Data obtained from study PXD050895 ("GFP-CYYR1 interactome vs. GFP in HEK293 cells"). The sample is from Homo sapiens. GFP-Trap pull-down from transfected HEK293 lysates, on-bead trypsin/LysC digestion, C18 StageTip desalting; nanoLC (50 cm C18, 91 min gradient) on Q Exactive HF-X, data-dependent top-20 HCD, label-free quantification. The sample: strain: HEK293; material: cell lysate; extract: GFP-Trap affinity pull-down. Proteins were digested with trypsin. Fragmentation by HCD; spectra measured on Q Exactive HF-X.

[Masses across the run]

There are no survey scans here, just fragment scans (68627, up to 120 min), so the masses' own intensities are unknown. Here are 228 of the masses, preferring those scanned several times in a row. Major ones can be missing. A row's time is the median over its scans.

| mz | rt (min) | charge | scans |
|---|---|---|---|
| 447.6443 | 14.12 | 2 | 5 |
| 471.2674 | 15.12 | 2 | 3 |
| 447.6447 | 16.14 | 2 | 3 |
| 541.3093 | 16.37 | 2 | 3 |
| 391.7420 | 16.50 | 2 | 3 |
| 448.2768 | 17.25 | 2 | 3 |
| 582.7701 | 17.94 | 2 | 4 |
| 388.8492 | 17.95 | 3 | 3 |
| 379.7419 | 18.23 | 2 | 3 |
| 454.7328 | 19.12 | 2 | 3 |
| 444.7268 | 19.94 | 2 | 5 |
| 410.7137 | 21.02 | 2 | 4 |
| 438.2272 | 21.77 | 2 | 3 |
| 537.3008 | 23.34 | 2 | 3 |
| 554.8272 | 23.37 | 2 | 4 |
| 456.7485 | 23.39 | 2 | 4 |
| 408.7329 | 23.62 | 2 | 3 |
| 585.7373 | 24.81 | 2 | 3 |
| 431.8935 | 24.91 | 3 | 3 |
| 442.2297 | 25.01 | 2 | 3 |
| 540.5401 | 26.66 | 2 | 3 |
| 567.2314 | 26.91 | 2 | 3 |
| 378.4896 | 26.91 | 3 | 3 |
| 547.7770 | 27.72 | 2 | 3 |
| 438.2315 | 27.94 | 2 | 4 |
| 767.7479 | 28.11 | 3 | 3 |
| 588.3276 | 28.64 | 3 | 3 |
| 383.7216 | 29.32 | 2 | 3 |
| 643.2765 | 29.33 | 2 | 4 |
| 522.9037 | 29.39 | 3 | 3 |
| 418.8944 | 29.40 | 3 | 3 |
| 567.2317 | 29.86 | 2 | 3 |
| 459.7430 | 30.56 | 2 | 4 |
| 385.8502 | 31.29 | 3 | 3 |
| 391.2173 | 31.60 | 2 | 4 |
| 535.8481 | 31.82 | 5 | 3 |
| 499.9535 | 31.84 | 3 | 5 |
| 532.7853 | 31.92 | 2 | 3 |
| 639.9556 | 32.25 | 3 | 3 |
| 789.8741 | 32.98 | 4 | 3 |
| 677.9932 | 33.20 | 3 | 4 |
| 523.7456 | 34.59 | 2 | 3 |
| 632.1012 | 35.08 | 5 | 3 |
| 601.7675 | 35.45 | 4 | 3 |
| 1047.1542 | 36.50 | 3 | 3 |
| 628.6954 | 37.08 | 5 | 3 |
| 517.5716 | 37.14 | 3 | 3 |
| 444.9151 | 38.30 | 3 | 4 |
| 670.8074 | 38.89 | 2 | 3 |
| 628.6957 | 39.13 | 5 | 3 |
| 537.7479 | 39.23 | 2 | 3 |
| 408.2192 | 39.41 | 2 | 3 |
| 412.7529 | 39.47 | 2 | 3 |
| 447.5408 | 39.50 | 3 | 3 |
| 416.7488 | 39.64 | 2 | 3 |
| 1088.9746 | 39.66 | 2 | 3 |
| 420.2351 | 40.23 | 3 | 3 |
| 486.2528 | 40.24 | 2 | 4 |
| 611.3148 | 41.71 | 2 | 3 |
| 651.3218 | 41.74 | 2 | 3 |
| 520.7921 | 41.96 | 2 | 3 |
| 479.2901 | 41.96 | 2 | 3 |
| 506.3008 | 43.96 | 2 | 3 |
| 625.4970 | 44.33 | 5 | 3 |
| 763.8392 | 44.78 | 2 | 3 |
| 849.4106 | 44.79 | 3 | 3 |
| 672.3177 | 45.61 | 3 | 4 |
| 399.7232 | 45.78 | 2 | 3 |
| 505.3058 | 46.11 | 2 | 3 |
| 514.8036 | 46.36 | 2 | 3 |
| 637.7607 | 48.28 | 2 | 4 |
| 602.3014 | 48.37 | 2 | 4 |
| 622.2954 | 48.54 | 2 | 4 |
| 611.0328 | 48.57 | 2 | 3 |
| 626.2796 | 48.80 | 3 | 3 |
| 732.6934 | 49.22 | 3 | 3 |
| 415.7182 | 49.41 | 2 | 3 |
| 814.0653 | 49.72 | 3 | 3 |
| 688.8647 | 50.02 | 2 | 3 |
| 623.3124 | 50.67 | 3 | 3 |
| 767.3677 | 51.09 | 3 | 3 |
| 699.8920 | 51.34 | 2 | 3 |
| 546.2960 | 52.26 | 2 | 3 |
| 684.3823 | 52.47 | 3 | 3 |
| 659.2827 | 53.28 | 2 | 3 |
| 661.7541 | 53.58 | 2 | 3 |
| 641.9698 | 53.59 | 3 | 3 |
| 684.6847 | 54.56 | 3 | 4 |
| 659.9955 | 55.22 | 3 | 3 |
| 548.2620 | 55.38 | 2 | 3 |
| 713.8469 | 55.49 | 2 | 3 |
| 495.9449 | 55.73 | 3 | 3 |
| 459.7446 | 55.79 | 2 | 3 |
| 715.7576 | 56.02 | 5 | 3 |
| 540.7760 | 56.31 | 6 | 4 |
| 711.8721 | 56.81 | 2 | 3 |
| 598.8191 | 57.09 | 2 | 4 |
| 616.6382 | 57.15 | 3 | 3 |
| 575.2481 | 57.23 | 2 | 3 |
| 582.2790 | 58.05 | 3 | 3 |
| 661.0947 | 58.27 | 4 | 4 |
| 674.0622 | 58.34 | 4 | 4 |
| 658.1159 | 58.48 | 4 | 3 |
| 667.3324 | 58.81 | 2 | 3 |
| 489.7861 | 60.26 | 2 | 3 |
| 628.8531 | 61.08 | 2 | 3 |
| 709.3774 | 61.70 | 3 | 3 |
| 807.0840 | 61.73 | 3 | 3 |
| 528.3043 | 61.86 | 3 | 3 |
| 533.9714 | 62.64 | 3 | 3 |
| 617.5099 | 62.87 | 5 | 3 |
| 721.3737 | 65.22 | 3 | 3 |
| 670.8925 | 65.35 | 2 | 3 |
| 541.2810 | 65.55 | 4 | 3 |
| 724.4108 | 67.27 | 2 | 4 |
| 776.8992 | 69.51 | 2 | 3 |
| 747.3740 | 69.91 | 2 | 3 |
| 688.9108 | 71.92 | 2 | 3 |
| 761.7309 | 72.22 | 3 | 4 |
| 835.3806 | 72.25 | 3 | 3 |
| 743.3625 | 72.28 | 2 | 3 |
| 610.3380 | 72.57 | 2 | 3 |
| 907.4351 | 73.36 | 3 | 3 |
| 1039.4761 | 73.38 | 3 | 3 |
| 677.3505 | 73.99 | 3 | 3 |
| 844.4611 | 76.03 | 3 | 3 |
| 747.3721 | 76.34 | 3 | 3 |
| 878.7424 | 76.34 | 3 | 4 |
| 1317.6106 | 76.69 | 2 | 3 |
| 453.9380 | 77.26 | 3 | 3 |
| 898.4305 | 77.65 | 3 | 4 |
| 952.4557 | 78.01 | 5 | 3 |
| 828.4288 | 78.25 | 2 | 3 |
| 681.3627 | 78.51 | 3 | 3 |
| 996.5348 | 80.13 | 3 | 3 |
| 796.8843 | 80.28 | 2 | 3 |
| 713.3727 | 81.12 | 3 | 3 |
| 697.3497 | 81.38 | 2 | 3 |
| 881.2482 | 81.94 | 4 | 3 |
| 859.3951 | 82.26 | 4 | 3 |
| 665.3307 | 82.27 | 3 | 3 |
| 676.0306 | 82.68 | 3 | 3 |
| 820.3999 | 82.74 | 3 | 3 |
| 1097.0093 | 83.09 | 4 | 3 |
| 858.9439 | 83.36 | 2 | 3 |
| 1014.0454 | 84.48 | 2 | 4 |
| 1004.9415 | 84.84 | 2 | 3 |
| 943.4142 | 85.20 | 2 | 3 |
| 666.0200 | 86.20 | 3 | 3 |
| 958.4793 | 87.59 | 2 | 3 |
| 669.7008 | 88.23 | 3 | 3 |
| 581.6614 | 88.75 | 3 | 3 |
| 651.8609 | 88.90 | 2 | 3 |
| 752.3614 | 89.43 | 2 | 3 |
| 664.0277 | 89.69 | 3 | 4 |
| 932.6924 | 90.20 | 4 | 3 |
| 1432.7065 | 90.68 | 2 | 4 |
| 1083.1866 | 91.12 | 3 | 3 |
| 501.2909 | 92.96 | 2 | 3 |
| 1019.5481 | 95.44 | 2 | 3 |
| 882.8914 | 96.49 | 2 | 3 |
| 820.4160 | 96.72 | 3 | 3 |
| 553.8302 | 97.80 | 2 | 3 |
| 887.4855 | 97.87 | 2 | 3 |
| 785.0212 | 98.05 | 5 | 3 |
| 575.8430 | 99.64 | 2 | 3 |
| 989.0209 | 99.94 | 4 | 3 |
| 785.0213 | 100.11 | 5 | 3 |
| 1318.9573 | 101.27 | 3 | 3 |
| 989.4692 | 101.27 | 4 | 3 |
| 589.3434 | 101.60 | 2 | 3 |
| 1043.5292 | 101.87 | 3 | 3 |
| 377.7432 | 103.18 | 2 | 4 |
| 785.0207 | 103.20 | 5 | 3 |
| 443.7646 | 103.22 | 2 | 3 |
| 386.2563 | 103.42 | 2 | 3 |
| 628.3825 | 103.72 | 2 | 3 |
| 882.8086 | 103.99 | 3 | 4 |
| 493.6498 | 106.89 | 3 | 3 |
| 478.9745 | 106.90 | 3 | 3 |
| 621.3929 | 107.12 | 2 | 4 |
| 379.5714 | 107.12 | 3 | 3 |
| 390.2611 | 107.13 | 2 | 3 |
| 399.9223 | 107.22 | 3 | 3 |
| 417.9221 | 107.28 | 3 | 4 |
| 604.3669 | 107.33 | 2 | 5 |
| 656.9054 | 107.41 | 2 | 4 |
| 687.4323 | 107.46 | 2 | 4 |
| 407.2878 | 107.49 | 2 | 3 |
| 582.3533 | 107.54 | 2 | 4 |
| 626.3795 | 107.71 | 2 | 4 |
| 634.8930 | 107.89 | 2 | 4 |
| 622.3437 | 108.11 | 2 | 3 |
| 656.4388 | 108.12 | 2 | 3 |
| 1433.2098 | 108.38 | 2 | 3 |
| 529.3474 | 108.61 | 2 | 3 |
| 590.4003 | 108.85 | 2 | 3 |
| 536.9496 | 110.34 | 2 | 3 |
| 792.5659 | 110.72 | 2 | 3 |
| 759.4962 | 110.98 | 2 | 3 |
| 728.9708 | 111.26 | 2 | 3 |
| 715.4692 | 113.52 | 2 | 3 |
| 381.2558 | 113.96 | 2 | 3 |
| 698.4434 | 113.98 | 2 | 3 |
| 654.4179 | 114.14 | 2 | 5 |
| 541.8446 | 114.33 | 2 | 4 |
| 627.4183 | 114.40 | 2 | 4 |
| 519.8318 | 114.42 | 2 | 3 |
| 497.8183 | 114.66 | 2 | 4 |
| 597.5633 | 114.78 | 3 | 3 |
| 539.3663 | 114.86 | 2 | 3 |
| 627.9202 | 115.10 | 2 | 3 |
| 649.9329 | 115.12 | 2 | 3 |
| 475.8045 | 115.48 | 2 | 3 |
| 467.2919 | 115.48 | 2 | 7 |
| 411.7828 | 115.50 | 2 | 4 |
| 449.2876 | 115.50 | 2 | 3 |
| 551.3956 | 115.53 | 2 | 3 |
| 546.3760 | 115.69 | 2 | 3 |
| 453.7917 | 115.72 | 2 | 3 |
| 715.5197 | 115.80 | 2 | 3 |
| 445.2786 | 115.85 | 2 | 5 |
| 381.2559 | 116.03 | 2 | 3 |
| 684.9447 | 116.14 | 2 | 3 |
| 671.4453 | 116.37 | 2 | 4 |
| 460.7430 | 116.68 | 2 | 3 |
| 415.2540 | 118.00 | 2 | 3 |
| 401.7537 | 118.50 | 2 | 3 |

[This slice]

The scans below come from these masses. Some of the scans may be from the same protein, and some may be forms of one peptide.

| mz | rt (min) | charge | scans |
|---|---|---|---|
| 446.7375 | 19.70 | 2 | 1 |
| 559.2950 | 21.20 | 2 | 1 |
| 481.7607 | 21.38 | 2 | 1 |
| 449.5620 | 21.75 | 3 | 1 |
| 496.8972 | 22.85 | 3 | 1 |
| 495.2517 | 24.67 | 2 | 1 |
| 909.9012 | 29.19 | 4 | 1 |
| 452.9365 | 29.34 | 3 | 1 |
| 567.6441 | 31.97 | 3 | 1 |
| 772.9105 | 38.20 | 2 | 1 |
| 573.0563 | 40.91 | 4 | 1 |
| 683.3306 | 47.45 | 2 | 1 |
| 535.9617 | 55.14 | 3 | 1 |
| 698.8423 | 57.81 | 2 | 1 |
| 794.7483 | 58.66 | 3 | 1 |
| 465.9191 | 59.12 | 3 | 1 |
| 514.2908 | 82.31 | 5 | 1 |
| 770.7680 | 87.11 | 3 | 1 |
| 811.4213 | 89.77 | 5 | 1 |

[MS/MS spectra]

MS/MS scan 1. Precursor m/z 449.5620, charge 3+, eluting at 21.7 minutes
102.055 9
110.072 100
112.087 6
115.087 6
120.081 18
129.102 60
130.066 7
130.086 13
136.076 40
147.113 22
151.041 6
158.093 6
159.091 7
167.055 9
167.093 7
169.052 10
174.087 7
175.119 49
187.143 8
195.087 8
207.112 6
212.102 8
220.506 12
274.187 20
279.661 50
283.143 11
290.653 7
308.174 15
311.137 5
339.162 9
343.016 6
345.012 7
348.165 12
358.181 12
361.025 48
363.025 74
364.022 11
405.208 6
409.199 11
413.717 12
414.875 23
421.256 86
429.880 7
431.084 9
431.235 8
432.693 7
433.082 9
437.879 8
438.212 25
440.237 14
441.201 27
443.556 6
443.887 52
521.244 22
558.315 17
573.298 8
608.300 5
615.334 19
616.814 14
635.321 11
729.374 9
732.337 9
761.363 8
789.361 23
Peptide: NSRYPNGHFVR
Estimated probability: 0.99
Ion assignments:
- imm. H, 110.07
- y3, 421.26
- p-NH3+++, 443.89
- y4++, 279.66
- y1, 175.12
- imm. Y, 136.08
- b7, 789.36
- b4, 521.24
- y2, 274.19
- y5, 615.33
- imm. F, 120.08
- y4, 558.32
- y5++, 308.17
- y10++, 616.81
- y7++, 413.72
- b3, 358.18
- b6, 732.34
- y6, 729.37
- a7, 761.36
- GH internal, 195.09
- y9++, 573.30
- PN internal, 212.10
- a2, 174.09
- GH-CO internal, 167.09
- y1-NH3, 158.09
- imm. R-NH3, 112.09
- y7-NH3++, 405.21
- p-H2O+++, 443.56
- y10-NH3++, 608.30

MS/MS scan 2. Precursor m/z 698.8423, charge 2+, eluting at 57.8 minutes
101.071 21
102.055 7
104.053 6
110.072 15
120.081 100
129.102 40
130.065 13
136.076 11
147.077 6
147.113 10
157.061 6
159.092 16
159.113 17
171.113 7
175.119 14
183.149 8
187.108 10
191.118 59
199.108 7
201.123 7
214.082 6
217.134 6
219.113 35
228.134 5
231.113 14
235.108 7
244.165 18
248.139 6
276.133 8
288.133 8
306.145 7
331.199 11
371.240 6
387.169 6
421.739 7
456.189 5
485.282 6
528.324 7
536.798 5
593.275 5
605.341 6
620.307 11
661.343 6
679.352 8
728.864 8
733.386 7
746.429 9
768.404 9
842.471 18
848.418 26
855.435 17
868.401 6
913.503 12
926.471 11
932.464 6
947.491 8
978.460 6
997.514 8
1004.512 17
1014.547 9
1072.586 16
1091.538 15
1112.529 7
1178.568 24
Peptide: AFSSGVDLSMASPK
Estimated probability: 0.99
Ion assignments:
- imm. F, 120.08
- a2, 191.12
- y1-H2O, 129.10
- b2, 219.11
- y8, 848.42
- y12, 1178.57
- y2, 244.17
- y10, 1004.51
- y11, 1091.54
- y3, 331.20
- y6, 620.31
- y1, 147.11
- b3-H2O, 288.13
- y9, 947.49
- b3, 306.15
- y7, 733.39
- LS internal, 201.12
- FS internal, 235.11
- imm. M, 104.05
- MASP internal, 387.17

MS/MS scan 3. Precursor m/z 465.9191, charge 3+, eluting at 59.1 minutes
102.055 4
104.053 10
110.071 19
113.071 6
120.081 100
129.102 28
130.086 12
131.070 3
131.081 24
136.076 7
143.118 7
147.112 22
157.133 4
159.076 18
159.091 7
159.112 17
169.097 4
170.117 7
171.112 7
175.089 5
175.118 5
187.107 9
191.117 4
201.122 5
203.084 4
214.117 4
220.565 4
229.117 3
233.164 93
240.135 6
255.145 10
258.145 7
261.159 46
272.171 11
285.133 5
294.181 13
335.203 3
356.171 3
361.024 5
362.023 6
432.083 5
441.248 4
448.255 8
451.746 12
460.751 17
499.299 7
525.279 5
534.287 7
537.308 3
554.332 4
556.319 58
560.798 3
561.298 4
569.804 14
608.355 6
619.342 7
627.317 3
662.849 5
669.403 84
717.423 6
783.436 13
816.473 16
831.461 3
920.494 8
Peptide: ASVAFHTQLFFK
Estimated probability: 0.99
Ion assignments:
- imm. F, 120.08
- y1-H2O, 129.10
- a2, 131.08
- y1, 147.11
- imm. H, 110.07
- b2, 159.08
- y7++, 460.75
- y9++, 569.80
- y2, 294.18
- y6, 783.44
- y1-NH3, 130.09
- y7-H2O++, 451.75
- y7, 920.49
- y8++, 534.29
- y10++, 619.34
- b3, 258.15
- b3-H2O, 240.14
- y11++, 662.85
- y8-H2O++, 525.28
- y3, 441.25
- y4, 554.33
- y9-H2O++ M+1, 561.30
- y4-NH3, 537.31
- AFH internal, 356.17
- y9-H2O++, 560.80
Looks chimeric with: LFIGNLPR, 2+, precursor 465.28. Ions: y1 175.12, b2 261.16, y2 272.17, y4 499.30, y5 556.32, y6 669.40, y7 816.47

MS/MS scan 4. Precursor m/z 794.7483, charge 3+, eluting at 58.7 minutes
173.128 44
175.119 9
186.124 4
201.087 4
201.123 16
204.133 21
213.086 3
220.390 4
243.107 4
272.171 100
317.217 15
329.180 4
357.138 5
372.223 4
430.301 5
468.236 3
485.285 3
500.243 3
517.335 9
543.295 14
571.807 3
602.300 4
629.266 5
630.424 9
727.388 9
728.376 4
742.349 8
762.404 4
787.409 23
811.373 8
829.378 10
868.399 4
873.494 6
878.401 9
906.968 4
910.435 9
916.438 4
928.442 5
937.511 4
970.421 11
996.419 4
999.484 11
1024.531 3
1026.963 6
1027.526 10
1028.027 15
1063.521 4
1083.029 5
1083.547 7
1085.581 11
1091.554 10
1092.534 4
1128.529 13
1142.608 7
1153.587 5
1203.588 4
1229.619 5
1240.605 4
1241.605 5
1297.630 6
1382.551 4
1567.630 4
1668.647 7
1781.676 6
Peptide: SLQNQRPLSESGPDNELSILGK
Estimated probability: 0.99
Ion assignments:
- a2, 173.13
- y2, 204.13
- b2, 201.12
- y3, 317.22
- y19++ M+1, 1028.03
- y10++, 543.30
- y10, 1085.58
- y19++, 1027.53
- y20++, 1091.55
- y5, 517.34
- y6, 630.42
- b6, 727.39
- y11, 1142.61
- b12, 1297.63
- y8, 873.49
- y12, 1229.62
- b11 M+1, 1241.61
- y20-NH3++, 1083.03
- y4, 430.30
- SGPD internal, 357.14
- b10, 1153.59
- y2-H2O, 186.12
- b3, 329.18
- b16-NH3++, 868.40
- b11, 1240.61
- b8, 937.51
- y11++, 571.81

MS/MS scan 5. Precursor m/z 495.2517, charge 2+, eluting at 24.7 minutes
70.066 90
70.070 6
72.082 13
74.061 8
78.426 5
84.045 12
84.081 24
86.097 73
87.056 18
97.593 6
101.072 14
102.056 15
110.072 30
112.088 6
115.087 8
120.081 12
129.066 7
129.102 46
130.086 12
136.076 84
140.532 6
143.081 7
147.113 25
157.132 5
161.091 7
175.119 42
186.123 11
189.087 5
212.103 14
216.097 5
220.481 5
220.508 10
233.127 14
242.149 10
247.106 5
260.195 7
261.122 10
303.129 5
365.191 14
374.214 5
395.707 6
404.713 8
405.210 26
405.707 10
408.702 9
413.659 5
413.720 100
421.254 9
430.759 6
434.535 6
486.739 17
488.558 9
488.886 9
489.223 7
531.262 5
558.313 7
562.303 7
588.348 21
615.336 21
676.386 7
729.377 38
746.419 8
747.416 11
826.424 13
Compared with scan 1, this peptide measures about 357.18 Da lighter. Shared peaks include that scan's y1, y3, y4, y5, y6 and y7++.
Peptide: YPNGHFVR
Estimated probability: 0.99
Ion assignments:
- y7++, 413.72
- imm. P, 70.07
- imm. Y, 136.08
- y1, 175.12
- y6, 729.38
- imm. H, 110.07
- y7-NH3++, 405.21
- y5, 615.34
- imm. N, 87.06
- p-NH3++, 486.74
- PN internal, 212.10
- y6++, 365.19
- a2, 233.13
- y7, 826.42
- imm. V, 72.08
- imm. F, 120.08
- b2, 261.12
- y3, 421.25
- y4, 558.31
- imm. R-NH3, 112.09

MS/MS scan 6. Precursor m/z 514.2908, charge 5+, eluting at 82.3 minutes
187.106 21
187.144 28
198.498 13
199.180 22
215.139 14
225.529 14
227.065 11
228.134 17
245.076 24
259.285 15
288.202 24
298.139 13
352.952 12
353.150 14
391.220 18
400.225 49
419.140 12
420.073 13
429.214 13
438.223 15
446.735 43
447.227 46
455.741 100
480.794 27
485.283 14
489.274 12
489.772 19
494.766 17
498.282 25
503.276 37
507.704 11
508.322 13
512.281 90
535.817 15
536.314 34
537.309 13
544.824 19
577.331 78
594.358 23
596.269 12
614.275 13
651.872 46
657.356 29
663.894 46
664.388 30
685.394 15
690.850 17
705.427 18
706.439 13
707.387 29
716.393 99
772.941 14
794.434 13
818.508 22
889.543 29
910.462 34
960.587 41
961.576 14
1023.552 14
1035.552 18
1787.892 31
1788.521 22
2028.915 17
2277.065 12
Peptide: EKRPEAAQLLEDVQAALKPFSVK
Estimated probability: 0.99
Ion assignments:
- b8++, 455.74
- y13++, 716.39
- b9++, 512.28
- y5, 577.33
- b8-NH3++, 447.23
- y12++, 651.87
- b8-H2O++, 446.74
- y9, 960.59
- b9-H2O++, 503.28
- b8, 910.46
- y10-NH3++, 536.31
- y8, 889.54
- y13-H2O++, 707.39
- y9++, 480.79
- ED internal, 245.08
- y11++, 594.36
- y7, 818.51
- SV internal, 187.11
- y10++, 544.82
- y6, 705.43
- b19-H2O++, 1035.55
- VQ internal, 228.13
- b12++, 690.85
- y10-H2O++, 535.82
- y14++, 772.94
- b9, 1023.55
- PEA internal, 298.14
- ED-H2O internal, 227.07

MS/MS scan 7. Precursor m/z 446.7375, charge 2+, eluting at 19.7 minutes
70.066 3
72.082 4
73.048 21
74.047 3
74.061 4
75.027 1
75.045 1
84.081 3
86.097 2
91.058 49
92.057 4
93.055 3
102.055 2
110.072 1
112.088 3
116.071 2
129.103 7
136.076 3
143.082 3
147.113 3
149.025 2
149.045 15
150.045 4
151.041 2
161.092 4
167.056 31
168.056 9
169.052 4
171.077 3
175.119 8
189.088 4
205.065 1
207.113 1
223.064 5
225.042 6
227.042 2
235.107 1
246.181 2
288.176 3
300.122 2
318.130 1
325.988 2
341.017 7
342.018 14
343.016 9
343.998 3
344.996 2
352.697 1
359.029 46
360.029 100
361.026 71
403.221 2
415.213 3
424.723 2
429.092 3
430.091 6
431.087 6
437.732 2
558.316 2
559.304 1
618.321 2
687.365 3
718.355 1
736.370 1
Peptide: STELMRR
Estimated probability: 0.90
Ion assignments:
- y1, 175.12
- a2, 161.09
- imm. T, 74.06
- b2, 189.09
- imm. R-NH3, 112.09
- y4++, 288.18
- y5-NH3, 687.37
- b2-H2O, 171.08
- p-H2O++, 437.73
- imm. L/I, 86.10
- y4-NH3, 558.32
- imm. E, 102.06
- b3-H2O, 300.12
- y6++, 403.22
- b3, 318.13
- y5++, 352.70
- b6, 718.36

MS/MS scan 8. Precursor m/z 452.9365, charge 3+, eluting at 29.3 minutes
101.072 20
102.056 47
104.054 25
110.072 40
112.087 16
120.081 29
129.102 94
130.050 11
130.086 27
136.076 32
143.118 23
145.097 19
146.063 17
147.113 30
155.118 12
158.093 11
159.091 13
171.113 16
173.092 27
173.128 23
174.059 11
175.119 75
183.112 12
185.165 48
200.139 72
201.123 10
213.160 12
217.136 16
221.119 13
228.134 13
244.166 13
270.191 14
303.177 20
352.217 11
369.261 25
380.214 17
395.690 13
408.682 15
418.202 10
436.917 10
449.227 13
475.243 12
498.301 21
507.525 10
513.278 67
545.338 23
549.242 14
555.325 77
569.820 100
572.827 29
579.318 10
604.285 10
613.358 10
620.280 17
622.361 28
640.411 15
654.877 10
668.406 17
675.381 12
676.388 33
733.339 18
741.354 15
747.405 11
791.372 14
Peptide: LVDRNTLLKER
Estimated probability: 0.90
Ion assignments:
- y1, 175.12
- a2, 185.17
- imm. E, 102.06
- y9++, 572.83
- y10++, 622.36
- y4, 545.34
- imm. R-NH3, 112.09
- y5-H2O, 640.41
- b2, 213.16
- y1-NH3, 158.09
- y10-H2O++, 613.36
Looks chimeric with: RIVEGILKRPPDEQR, 4+, precursor 452.26. Ions: b2 270.19, y2 303.18, b3 369.26, b4 498.30, b5 555.33, b6 668.41, y6 741.35

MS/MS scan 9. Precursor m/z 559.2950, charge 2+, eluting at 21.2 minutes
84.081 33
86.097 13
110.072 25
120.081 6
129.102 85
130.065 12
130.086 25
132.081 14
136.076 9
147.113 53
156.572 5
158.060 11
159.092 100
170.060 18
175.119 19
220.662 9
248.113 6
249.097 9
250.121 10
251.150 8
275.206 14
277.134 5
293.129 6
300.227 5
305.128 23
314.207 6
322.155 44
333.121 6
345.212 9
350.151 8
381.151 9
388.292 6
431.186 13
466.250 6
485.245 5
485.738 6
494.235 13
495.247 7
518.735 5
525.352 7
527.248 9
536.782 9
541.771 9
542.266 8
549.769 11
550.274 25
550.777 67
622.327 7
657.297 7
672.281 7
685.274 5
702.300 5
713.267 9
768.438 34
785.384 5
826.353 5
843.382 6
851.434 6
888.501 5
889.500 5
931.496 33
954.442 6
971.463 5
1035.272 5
Peptide: WYNEHLKK
Estimated probability: 0.99
Ion assignments:
- imm. W, 159.09
- y1-H2O, 129.10
- p-NH3++, 550.78
- y1, 147.11
- a2, 322.16
- y6, 768.44
- y7, 931.50
- imm. K-NH3, 84.08
- imm. H, 110.07
- y1-NH3, 130.09
- y2, 275.21
- NEHL internal, 494.24
- imm. L/I, 86.10
- imm. Y, 136.08
- NEH internal, 381.15
- b5-NH3, 713.27
- b2, 350.15
- HL internal, 251.15
- y4, 525.35
- b6, 843.38
- y3, 388.29
- y7++, 466.25
- b7-NH3, 954.44
- b7, 971.46
- b6-NH3, 826.35

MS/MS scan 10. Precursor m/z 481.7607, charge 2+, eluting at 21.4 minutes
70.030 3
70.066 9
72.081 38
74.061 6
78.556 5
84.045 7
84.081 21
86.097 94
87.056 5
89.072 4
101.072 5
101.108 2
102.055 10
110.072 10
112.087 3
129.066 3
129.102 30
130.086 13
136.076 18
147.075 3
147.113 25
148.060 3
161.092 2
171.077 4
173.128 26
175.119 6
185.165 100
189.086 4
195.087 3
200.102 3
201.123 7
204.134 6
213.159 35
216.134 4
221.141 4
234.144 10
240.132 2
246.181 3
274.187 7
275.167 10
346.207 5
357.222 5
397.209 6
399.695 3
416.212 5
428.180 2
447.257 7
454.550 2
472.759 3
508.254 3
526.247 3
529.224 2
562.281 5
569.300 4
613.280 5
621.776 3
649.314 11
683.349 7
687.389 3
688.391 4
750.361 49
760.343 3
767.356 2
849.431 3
Peptide: LVTSDTAAGK
Estimated probability: 0.99
Ion assignments:
- a2, 185.17
- imm. L/I, 86.10
- y8, 750.36
- imm. V, 72.08
- b2, 213.16
- y1-H2O, 129.10
- y1, 147.11
- imm. K-NH3, 84.08
- y1-NH3, 130.09
- y7, 649.31
- y5, 447.26
- imm. T, 74.06
- y2, 204.13
- y6, 562.28
- y4, 346.21
- y9-H2O++, 416.21
- AG-CO internal, 101.07
- TS internal, 189.09
- TS-H2O internal, 171.08
- y9, 849.43
- p-H2O++, 472.76
- AAG internal, 200.10
- AG internal, 129.07
- imm. K, 101.11
- TS-CO internal, 161.09
Looks chimeric with: SIRPDNM(+15.99)SEYSK, 3+, precursor 481.56. Ions: b2 201.12, y2 234.14, b3 357.22, y3 397.21, y4 526.25, b5 569.30, y5 613.28, b6 683.35

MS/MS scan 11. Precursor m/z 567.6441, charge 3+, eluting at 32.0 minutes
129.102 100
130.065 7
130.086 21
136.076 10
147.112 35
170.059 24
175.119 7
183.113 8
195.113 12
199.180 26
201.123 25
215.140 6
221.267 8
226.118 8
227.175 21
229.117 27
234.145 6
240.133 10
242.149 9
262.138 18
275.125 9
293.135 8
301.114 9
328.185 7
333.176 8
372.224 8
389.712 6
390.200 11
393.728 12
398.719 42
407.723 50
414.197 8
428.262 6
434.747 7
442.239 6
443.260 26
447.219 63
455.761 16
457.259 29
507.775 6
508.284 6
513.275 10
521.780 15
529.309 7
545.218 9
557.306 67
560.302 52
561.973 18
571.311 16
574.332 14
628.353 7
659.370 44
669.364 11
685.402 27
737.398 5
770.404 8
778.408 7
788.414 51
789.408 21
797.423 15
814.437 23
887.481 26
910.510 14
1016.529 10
Peptide: RLGTEKEVEVIGGADK
Estimated probability: 0.99
Ion assignments:
- y1-H2O, 129.10
- b5, 557.31
- y5, 447.22
- y6, 560.30
- y8, 788.41
- b7++, 407.72
- y7, 659.37
- b7-H2O++, 398.72
- y1, 147.11
- b8++, 457.26
- EV internal, 229.12
- b6, 685.40
- y9, 887.48
- EV-CO internal, 201.12
- b7, 814.44
- y1-NH3, 130.09
- p-NH3+++, 561.97
- y2, 262.14
- b10++, 571.31
- b9++, 521.78
- b7-NH3, 797.42
- y4, 390.20
- y10, 1016.53
- GGAD internal, 301.11
- y8-H2O, 770.40
- y3, 333.18
- a5, 529.31
- VEV internal, 328.19
- b4, 428.26

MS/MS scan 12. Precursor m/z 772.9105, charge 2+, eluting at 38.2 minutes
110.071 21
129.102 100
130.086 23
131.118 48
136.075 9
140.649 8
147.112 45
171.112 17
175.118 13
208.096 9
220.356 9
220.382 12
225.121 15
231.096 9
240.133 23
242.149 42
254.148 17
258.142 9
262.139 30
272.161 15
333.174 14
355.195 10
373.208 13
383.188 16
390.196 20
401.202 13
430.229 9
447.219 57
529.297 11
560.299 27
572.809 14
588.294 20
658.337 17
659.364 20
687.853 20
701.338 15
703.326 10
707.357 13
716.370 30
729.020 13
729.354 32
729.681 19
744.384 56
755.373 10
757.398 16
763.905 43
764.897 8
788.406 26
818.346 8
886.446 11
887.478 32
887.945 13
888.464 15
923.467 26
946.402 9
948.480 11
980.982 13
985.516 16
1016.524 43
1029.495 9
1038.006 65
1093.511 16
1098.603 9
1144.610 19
Relative to scan 11, this peptide measures about 156.10 Da lighter. Shared peaks include that scan's y3, y4, y5, y6, y7, y8, y9 and y10. Shifted by that mass: that scan's b4 to 272.16 (b3 here), b5 to 401.20 (b4 here), b6 to 529.30 (b5 here), b7 to 658.34 (b6 here).
Peptide: LGTEKEVEVIGGADK
Estimated probability: 0.99
Ion assignments:
- y1-H2O, 129.10
- y5, 447.22
- y1, 147.11
- y10, 1016.52
- p-H2O++, 763.91
- y9, 887.48
- y14++, 716.37
- y2, 262.14
- y6, 560.30
- y8, 788.41
- EK-H2O internal, 240.13
- y1-NH3, 130.09
- y7, 659.36
- y4, 390.20
- y13++, 687.85
- y11, 1144.61
- b2, 171.11
- b6, 658.34
- b3-H2O, 254.15
- b9, 985.52
- b7, 757.40
- b4-H2O, 383.19
- b3, 272.16
- y11++, 572.81
- y3, 333.17
- b4, 401.20
- y14-H2O++, 707.36
- b8, 886.45
- b5, 529.30
- TE internal, 231.10
- EK internal, 258.14
- b10, 1098.60
Looks chimeric with: IQNDAGVRIQFKQDDGTGPEK, 3+, precursor 772.72. Ions: b2 242.15, y3 373.21, y4 430.23, y6 588.29, y7 703.33, y8 818.35, y9 946.40

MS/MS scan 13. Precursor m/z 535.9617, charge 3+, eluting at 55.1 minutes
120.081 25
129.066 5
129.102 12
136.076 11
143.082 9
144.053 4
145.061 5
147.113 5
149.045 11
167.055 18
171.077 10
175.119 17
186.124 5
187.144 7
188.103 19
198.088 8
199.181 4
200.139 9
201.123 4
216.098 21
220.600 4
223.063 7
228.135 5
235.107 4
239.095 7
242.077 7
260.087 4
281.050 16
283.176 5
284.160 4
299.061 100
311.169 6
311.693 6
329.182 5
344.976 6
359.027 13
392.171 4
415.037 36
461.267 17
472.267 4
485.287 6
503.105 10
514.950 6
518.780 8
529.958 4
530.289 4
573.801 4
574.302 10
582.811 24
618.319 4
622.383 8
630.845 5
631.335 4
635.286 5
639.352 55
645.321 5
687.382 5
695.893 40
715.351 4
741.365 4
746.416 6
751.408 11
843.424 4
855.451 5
Peptide: NTLLQDLADKYRR
Estimated probability: 0.99
Ion assignments:
- y10++, 639.35
- y11++, 695.89
- y9++, 582.81
- b2, 216.10
- a2, 188.10
- y1, 175.12
- y7++, 461.27
- imm. Y, 136.08
- y8++, 518.78
- y4, 622.38
- b2-H2O, 198.09
- y4++, 311.69
- y12++, 746.42
- b3-H2O, 311.17
- b3, 329.18
- y11-NH3++, 687.38
- p-NH3+++, 530.29
- y9-H2O++, 573.80
- p-H2O+++, 529.96

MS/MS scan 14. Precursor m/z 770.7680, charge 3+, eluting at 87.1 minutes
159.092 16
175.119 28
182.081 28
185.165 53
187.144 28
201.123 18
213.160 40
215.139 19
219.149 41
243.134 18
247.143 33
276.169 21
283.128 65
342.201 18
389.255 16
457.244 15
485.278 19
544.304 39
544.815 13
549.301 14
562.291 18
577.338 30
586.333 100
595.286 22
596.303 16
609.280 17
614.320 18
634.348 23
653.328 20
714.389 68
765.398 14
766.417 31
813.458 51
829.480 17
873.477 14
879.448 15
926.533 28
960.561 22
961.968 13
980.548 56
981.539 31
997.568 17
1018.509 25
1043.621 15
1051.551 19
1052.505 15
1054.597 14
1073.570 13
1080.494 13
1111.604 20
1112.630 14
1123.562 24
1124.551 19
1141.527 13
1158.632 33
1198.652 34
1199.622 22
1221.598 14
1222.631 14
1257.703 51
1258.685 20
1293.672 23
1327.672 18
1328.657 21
Compared with scan 6, the neutral mass is about 257.14 Da lighter. The peaks in common include that scan's y5. Moved by the same mass, divided by the ion's charge: that scan's b8 to 653.33 (b6 here), b9 to 766.42 (b7 here), b12++ to 562.29 (b10++ here).
Peptide: RPEAAQLLEDVQAALKPFSVK
Estimated probability: 0.90
Ion assignments:
- b18-H2O++, 980.55
- b7, 766.42
- y5, 577.34
- b10, 1123.56
- b6, 653.33
- b10++, 562.29
- y15++, 829.48
- b11, 1222.63
- b20-H2O++, 1073.57

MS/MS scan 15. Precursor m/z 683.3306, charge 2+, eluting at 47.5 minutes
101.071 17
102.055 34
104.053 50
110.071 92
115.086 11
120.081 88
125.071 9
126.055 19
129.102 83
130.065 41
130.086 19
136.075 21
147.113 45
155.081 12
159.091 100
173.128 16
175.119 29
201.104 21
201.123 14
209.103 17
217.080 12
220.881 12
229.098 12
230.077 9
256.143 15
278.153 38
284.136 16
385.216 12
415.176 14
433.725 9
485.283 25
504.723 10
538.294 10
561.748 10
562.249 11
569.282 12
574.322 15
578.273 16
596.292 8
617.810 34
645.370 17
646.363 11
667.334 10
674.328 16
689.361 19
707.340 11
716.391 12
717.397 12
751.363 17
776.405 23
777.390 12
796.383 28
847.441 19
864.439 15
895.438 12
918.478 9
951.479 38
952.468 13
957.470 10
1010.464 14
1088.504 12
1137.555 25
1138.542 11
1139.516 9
Peptide: MPWSITEKDMK
Estimated probability: 0.99
Ion assignments:
- imm. W, 159.09
- y1-H2O, 129.10
- imm. M, 104.05
- y1, 147.11
- y8, 951.48
- y2, 278.15
- imm. E, 102.06
- y10++, 617.81
- y9, 1137.56
- a2, 201.10
- y1-NH3, 130.09
- y6, 751.36
- p-H2O++, 674.33
- y7, 864.44
- b3, 415.18
- b9, 1088.50
- y9++, 569.28
- b2, 229.10
Looks chimeric with: HAAKELFNEDVEEVTYR, 3+, precursor 684.00. Ions: y1 175.12, b2 209.10, y4 538.29, y5 667.33, y6 796.38, y9 1139.52

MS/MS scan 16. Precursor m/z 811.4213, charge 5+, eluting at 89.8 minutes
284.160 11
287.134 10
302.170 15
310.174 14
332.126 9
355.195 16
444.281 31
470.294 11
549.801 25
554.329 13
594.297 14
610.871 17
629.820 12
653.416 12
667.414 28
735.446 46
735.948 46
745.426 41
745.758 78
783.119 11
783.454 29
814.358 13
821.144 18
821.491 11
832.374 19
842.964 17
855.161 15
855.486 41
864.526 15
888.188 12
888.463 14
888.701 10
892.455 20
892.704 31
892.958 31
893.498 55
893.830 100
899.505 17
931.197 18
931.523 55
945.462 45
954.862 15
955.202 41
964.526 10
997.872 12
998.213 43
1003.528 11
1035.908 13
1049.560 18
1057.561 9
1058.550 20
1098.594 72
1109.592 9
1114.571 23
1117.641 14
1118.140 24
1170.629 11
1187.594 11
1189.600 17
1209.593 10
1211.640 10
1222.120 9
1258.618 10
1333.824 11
Peptide: SLTANPELIDRLACLSEEGNEIESGKIIFSEHLPLSK
Estimated probability: 0.90
Ion assignments:
- y4, 444.28
- y19++, 1049.56
- y32+++, 1189.60
- y15++, 842.96
- y16++, 899.51
- b4-H2O, 355.20
- b3, 302.17
- b3-H2O, 284.16
- y9, 1057.56
- y22++, 1222.12
Looks chimeric with: KDGNASGTTLLEALDCILPPTRPTDKPLRLPLQDVYK, 5+, precursor 810.64. Ions: y2 310.17, b9 832.37, b10 945.46, b11 1058.55, b12 1187.59, b13 1258.62

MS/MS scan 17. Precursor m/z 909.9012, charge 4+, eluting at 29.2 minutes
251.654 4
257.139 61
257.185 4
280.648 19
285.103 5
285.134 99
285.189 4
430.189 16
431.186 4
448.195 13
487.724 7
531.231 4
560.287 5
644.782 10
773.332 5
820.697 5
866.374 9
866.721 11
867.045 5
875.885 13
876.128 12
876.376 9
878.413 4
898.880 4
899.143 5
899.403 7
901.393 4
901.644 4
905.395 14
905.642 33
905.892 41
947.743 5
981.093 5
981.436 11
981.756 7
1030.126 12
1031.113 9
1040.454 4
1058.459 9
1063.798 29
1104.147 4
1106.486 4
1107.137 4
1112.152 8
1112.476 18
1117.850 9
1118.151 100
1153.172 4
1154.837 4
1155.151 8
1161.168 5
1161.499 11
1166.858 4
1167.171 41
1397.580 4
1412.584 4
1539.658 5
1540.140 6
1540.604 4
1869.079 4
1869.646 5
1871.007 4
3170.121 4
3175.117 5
Peptide: HFYTFTNEHHRETYVEQEQGENANDRNDR
Estimated probability: 0.90
Ion assignments:
- y27+++, 1118.15
- b2, 285.13
- a2, 257.14
- p-NH3++++ M+1, 905.89
- y28+++, 1167.17
- p-NH3++++, 905.64
- y26+++, 1063.80
- y4++, 280.65
- y11+++, 430.19
- p-H2O++++, 905.40
- b3, 448.20
- y25+++, 1030.13
- y11++, 644.78
- y21+++, 866.37
- y8++, 487.72
- y4, 560.29
- y13++, 773.33
- y24+++, 981.09
- y20+++, 820.70
- b28+++, 1154.84
- b8, 1040.45
- b4-H2O, 531.23

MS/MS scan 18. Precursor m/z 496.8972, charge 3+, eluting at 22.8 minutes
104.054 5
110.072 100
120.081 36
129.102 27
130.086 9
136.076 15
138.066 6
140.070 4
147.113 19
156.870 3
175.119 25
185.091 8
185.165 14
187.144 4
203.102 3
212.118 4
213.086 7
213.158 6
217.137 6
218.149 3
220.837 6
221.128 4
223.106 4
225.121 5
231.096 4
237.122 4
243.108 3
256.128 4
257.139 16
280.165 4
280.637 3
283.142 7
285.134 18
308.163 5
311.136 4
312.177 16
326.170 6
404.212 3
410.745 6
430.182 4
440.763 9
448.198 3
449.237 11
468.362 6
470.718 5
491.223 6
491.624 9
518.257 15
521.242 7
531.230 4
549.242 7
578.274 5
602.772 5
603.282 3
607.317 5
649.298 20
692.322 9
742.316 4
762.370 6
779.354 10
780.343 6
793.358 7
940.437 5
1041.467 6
Peptide: HFYTFTNEHHR
Estimated probability: 0.99
Ion assignments:
- imm. H, 110.07
- imm. F, 120.08
- y1, 175.12
- b2, 285.13
- a2, 257.14
- y2, 312.18
- imm. Y, 136.08
- y3, 449.24
- b6-H2O, 779.35
- y5, 692.32
- FY-CO internal, 283.14
- b4, 549.24
- y8++, 521.24
- y6, 793.36
- y8, 1041.47
- p-NH3+++, 491.22
- y3++, 225.12
- y7++, 470.72
- y7, 940.44
- y4, 578.27
- y9++, 602.77
- b4-H2O, 531.23
- b3-H2O, 430.18
- FY internal, 311.14
- y4-H2O++, 280.64
- b3, 448.20

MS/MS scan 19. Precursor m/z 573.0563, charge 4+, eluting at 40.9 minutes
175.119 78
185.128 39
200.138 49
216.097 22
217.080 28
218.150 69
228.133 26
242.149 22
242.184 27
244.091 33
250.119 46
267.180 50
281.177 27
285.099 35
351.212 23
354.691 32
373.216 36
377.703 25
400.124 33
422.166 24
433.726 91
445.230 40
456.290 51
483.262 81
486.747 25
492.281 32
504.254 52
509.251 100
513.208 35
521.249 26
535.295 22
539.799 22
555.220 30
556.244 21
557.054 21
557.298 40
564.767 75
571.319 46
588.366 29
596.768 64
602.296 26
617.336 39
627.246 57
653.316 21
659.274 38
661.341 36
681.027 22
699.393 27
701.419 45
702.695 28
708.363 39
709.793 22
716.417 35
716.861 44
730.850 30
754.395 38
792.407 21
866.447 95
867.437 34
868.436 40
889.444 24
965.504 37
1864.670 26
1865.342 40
Peptide: QLSDLESTVSQLRSELREAK
Estimated probability: 0.90
Ion assignments:
- y2, 218.15
- y2-H2O, 200.14
- b5, 557.30
- y6++, 373.22
- y12-H2O++, 699.39
- b2, 242.15
- y14+++, 535.30

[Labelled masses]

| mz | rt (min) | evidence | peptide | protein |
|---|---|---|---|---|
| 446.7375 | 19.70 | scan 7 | STELMRR | TK1 |
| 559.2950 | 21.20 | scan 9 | WYNEHLKK | DIS3 |
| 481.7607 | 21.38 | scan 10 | LVTSDTAAGK | RNF135 |
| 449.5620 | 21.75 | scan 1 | NSRYPNGHFVR | DIS3 |
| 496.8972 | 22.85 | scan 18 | HFYTFTNEHHR | DIS3 |
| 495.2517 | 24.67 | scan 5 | YPNGHFVR | DIS3 (or a close relative) |
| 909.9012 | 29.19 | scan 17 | HFYTFTNEHHRETYVEQEQGENANDRNDR | DIS3 |
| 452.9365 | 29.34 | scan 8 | LVDRNTLLKER | CARS1 |
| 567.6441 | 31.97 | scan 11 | RLGTEKEVEVIGGADK | TK1 |
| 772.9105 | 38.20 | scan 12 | LGTEKEVEVIGGADK | TK1 |
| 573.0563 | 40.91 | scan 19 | QLSDLESTVSQLRSELREAK | CCDC158 |
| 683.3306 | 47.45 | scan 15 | MPWSITEKDMK | DIS3 |
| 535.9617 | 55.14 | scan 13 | NTLLQDLADKYRR | RNF135 |
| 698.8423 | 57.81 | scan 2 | AFSSGVDLSMASPK | RNF135 |
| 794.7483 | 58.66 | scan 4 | SLQNQRPLSESGPDNELSILGK | RNF135 |
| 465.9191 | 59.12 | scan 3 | ASVAFHTQLFFK | DIS3 |
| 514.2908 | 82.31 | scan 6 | EKRPEAAQLLEDVQAALKPFSVK | CARS1 |
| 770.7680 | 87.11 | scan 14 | RPEAAQLLEDVQAALKPFSVK | CARS1 |
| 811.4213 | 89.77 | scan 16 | SLTANPELIDRLACLSEEGNEIESGKIIFSEHLPLSK | DIS3 |

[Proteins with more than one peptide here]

- Scans 1, 3, 5, 9, 15, 16, 17 and 18: 8 peptides of Exosome complex exonuclease RRP44 (DIS3, Q9Y2L1). These scans cover residues 119-147, 155-162, 200-236, 408-418, 455-465 and 830-841 of its 958 residues. 1 of the peptides could also come from a close relative.
- Scans 2, 4, 10 and 13: 4 peptides of E3 ubiquitin-protein ligase RNF135 (RNF135, Q8IUD6). These scans cover residues 75-87 and 151-196 of its 432 residues.
- Scans 6, 8 and 14: 3 peptides of Cysteine--tRNA ligase, cytoplasmic (CARS1, P49589). These scans cover residues 117-139 and 641-651 of its 748 residues.
- Scans 7, 11 and 12: 3 peptides of Thymidine kinase, cytosolic (TK1, P04183). These scans cover residues 33-39 and 165-180 of its 234 residues.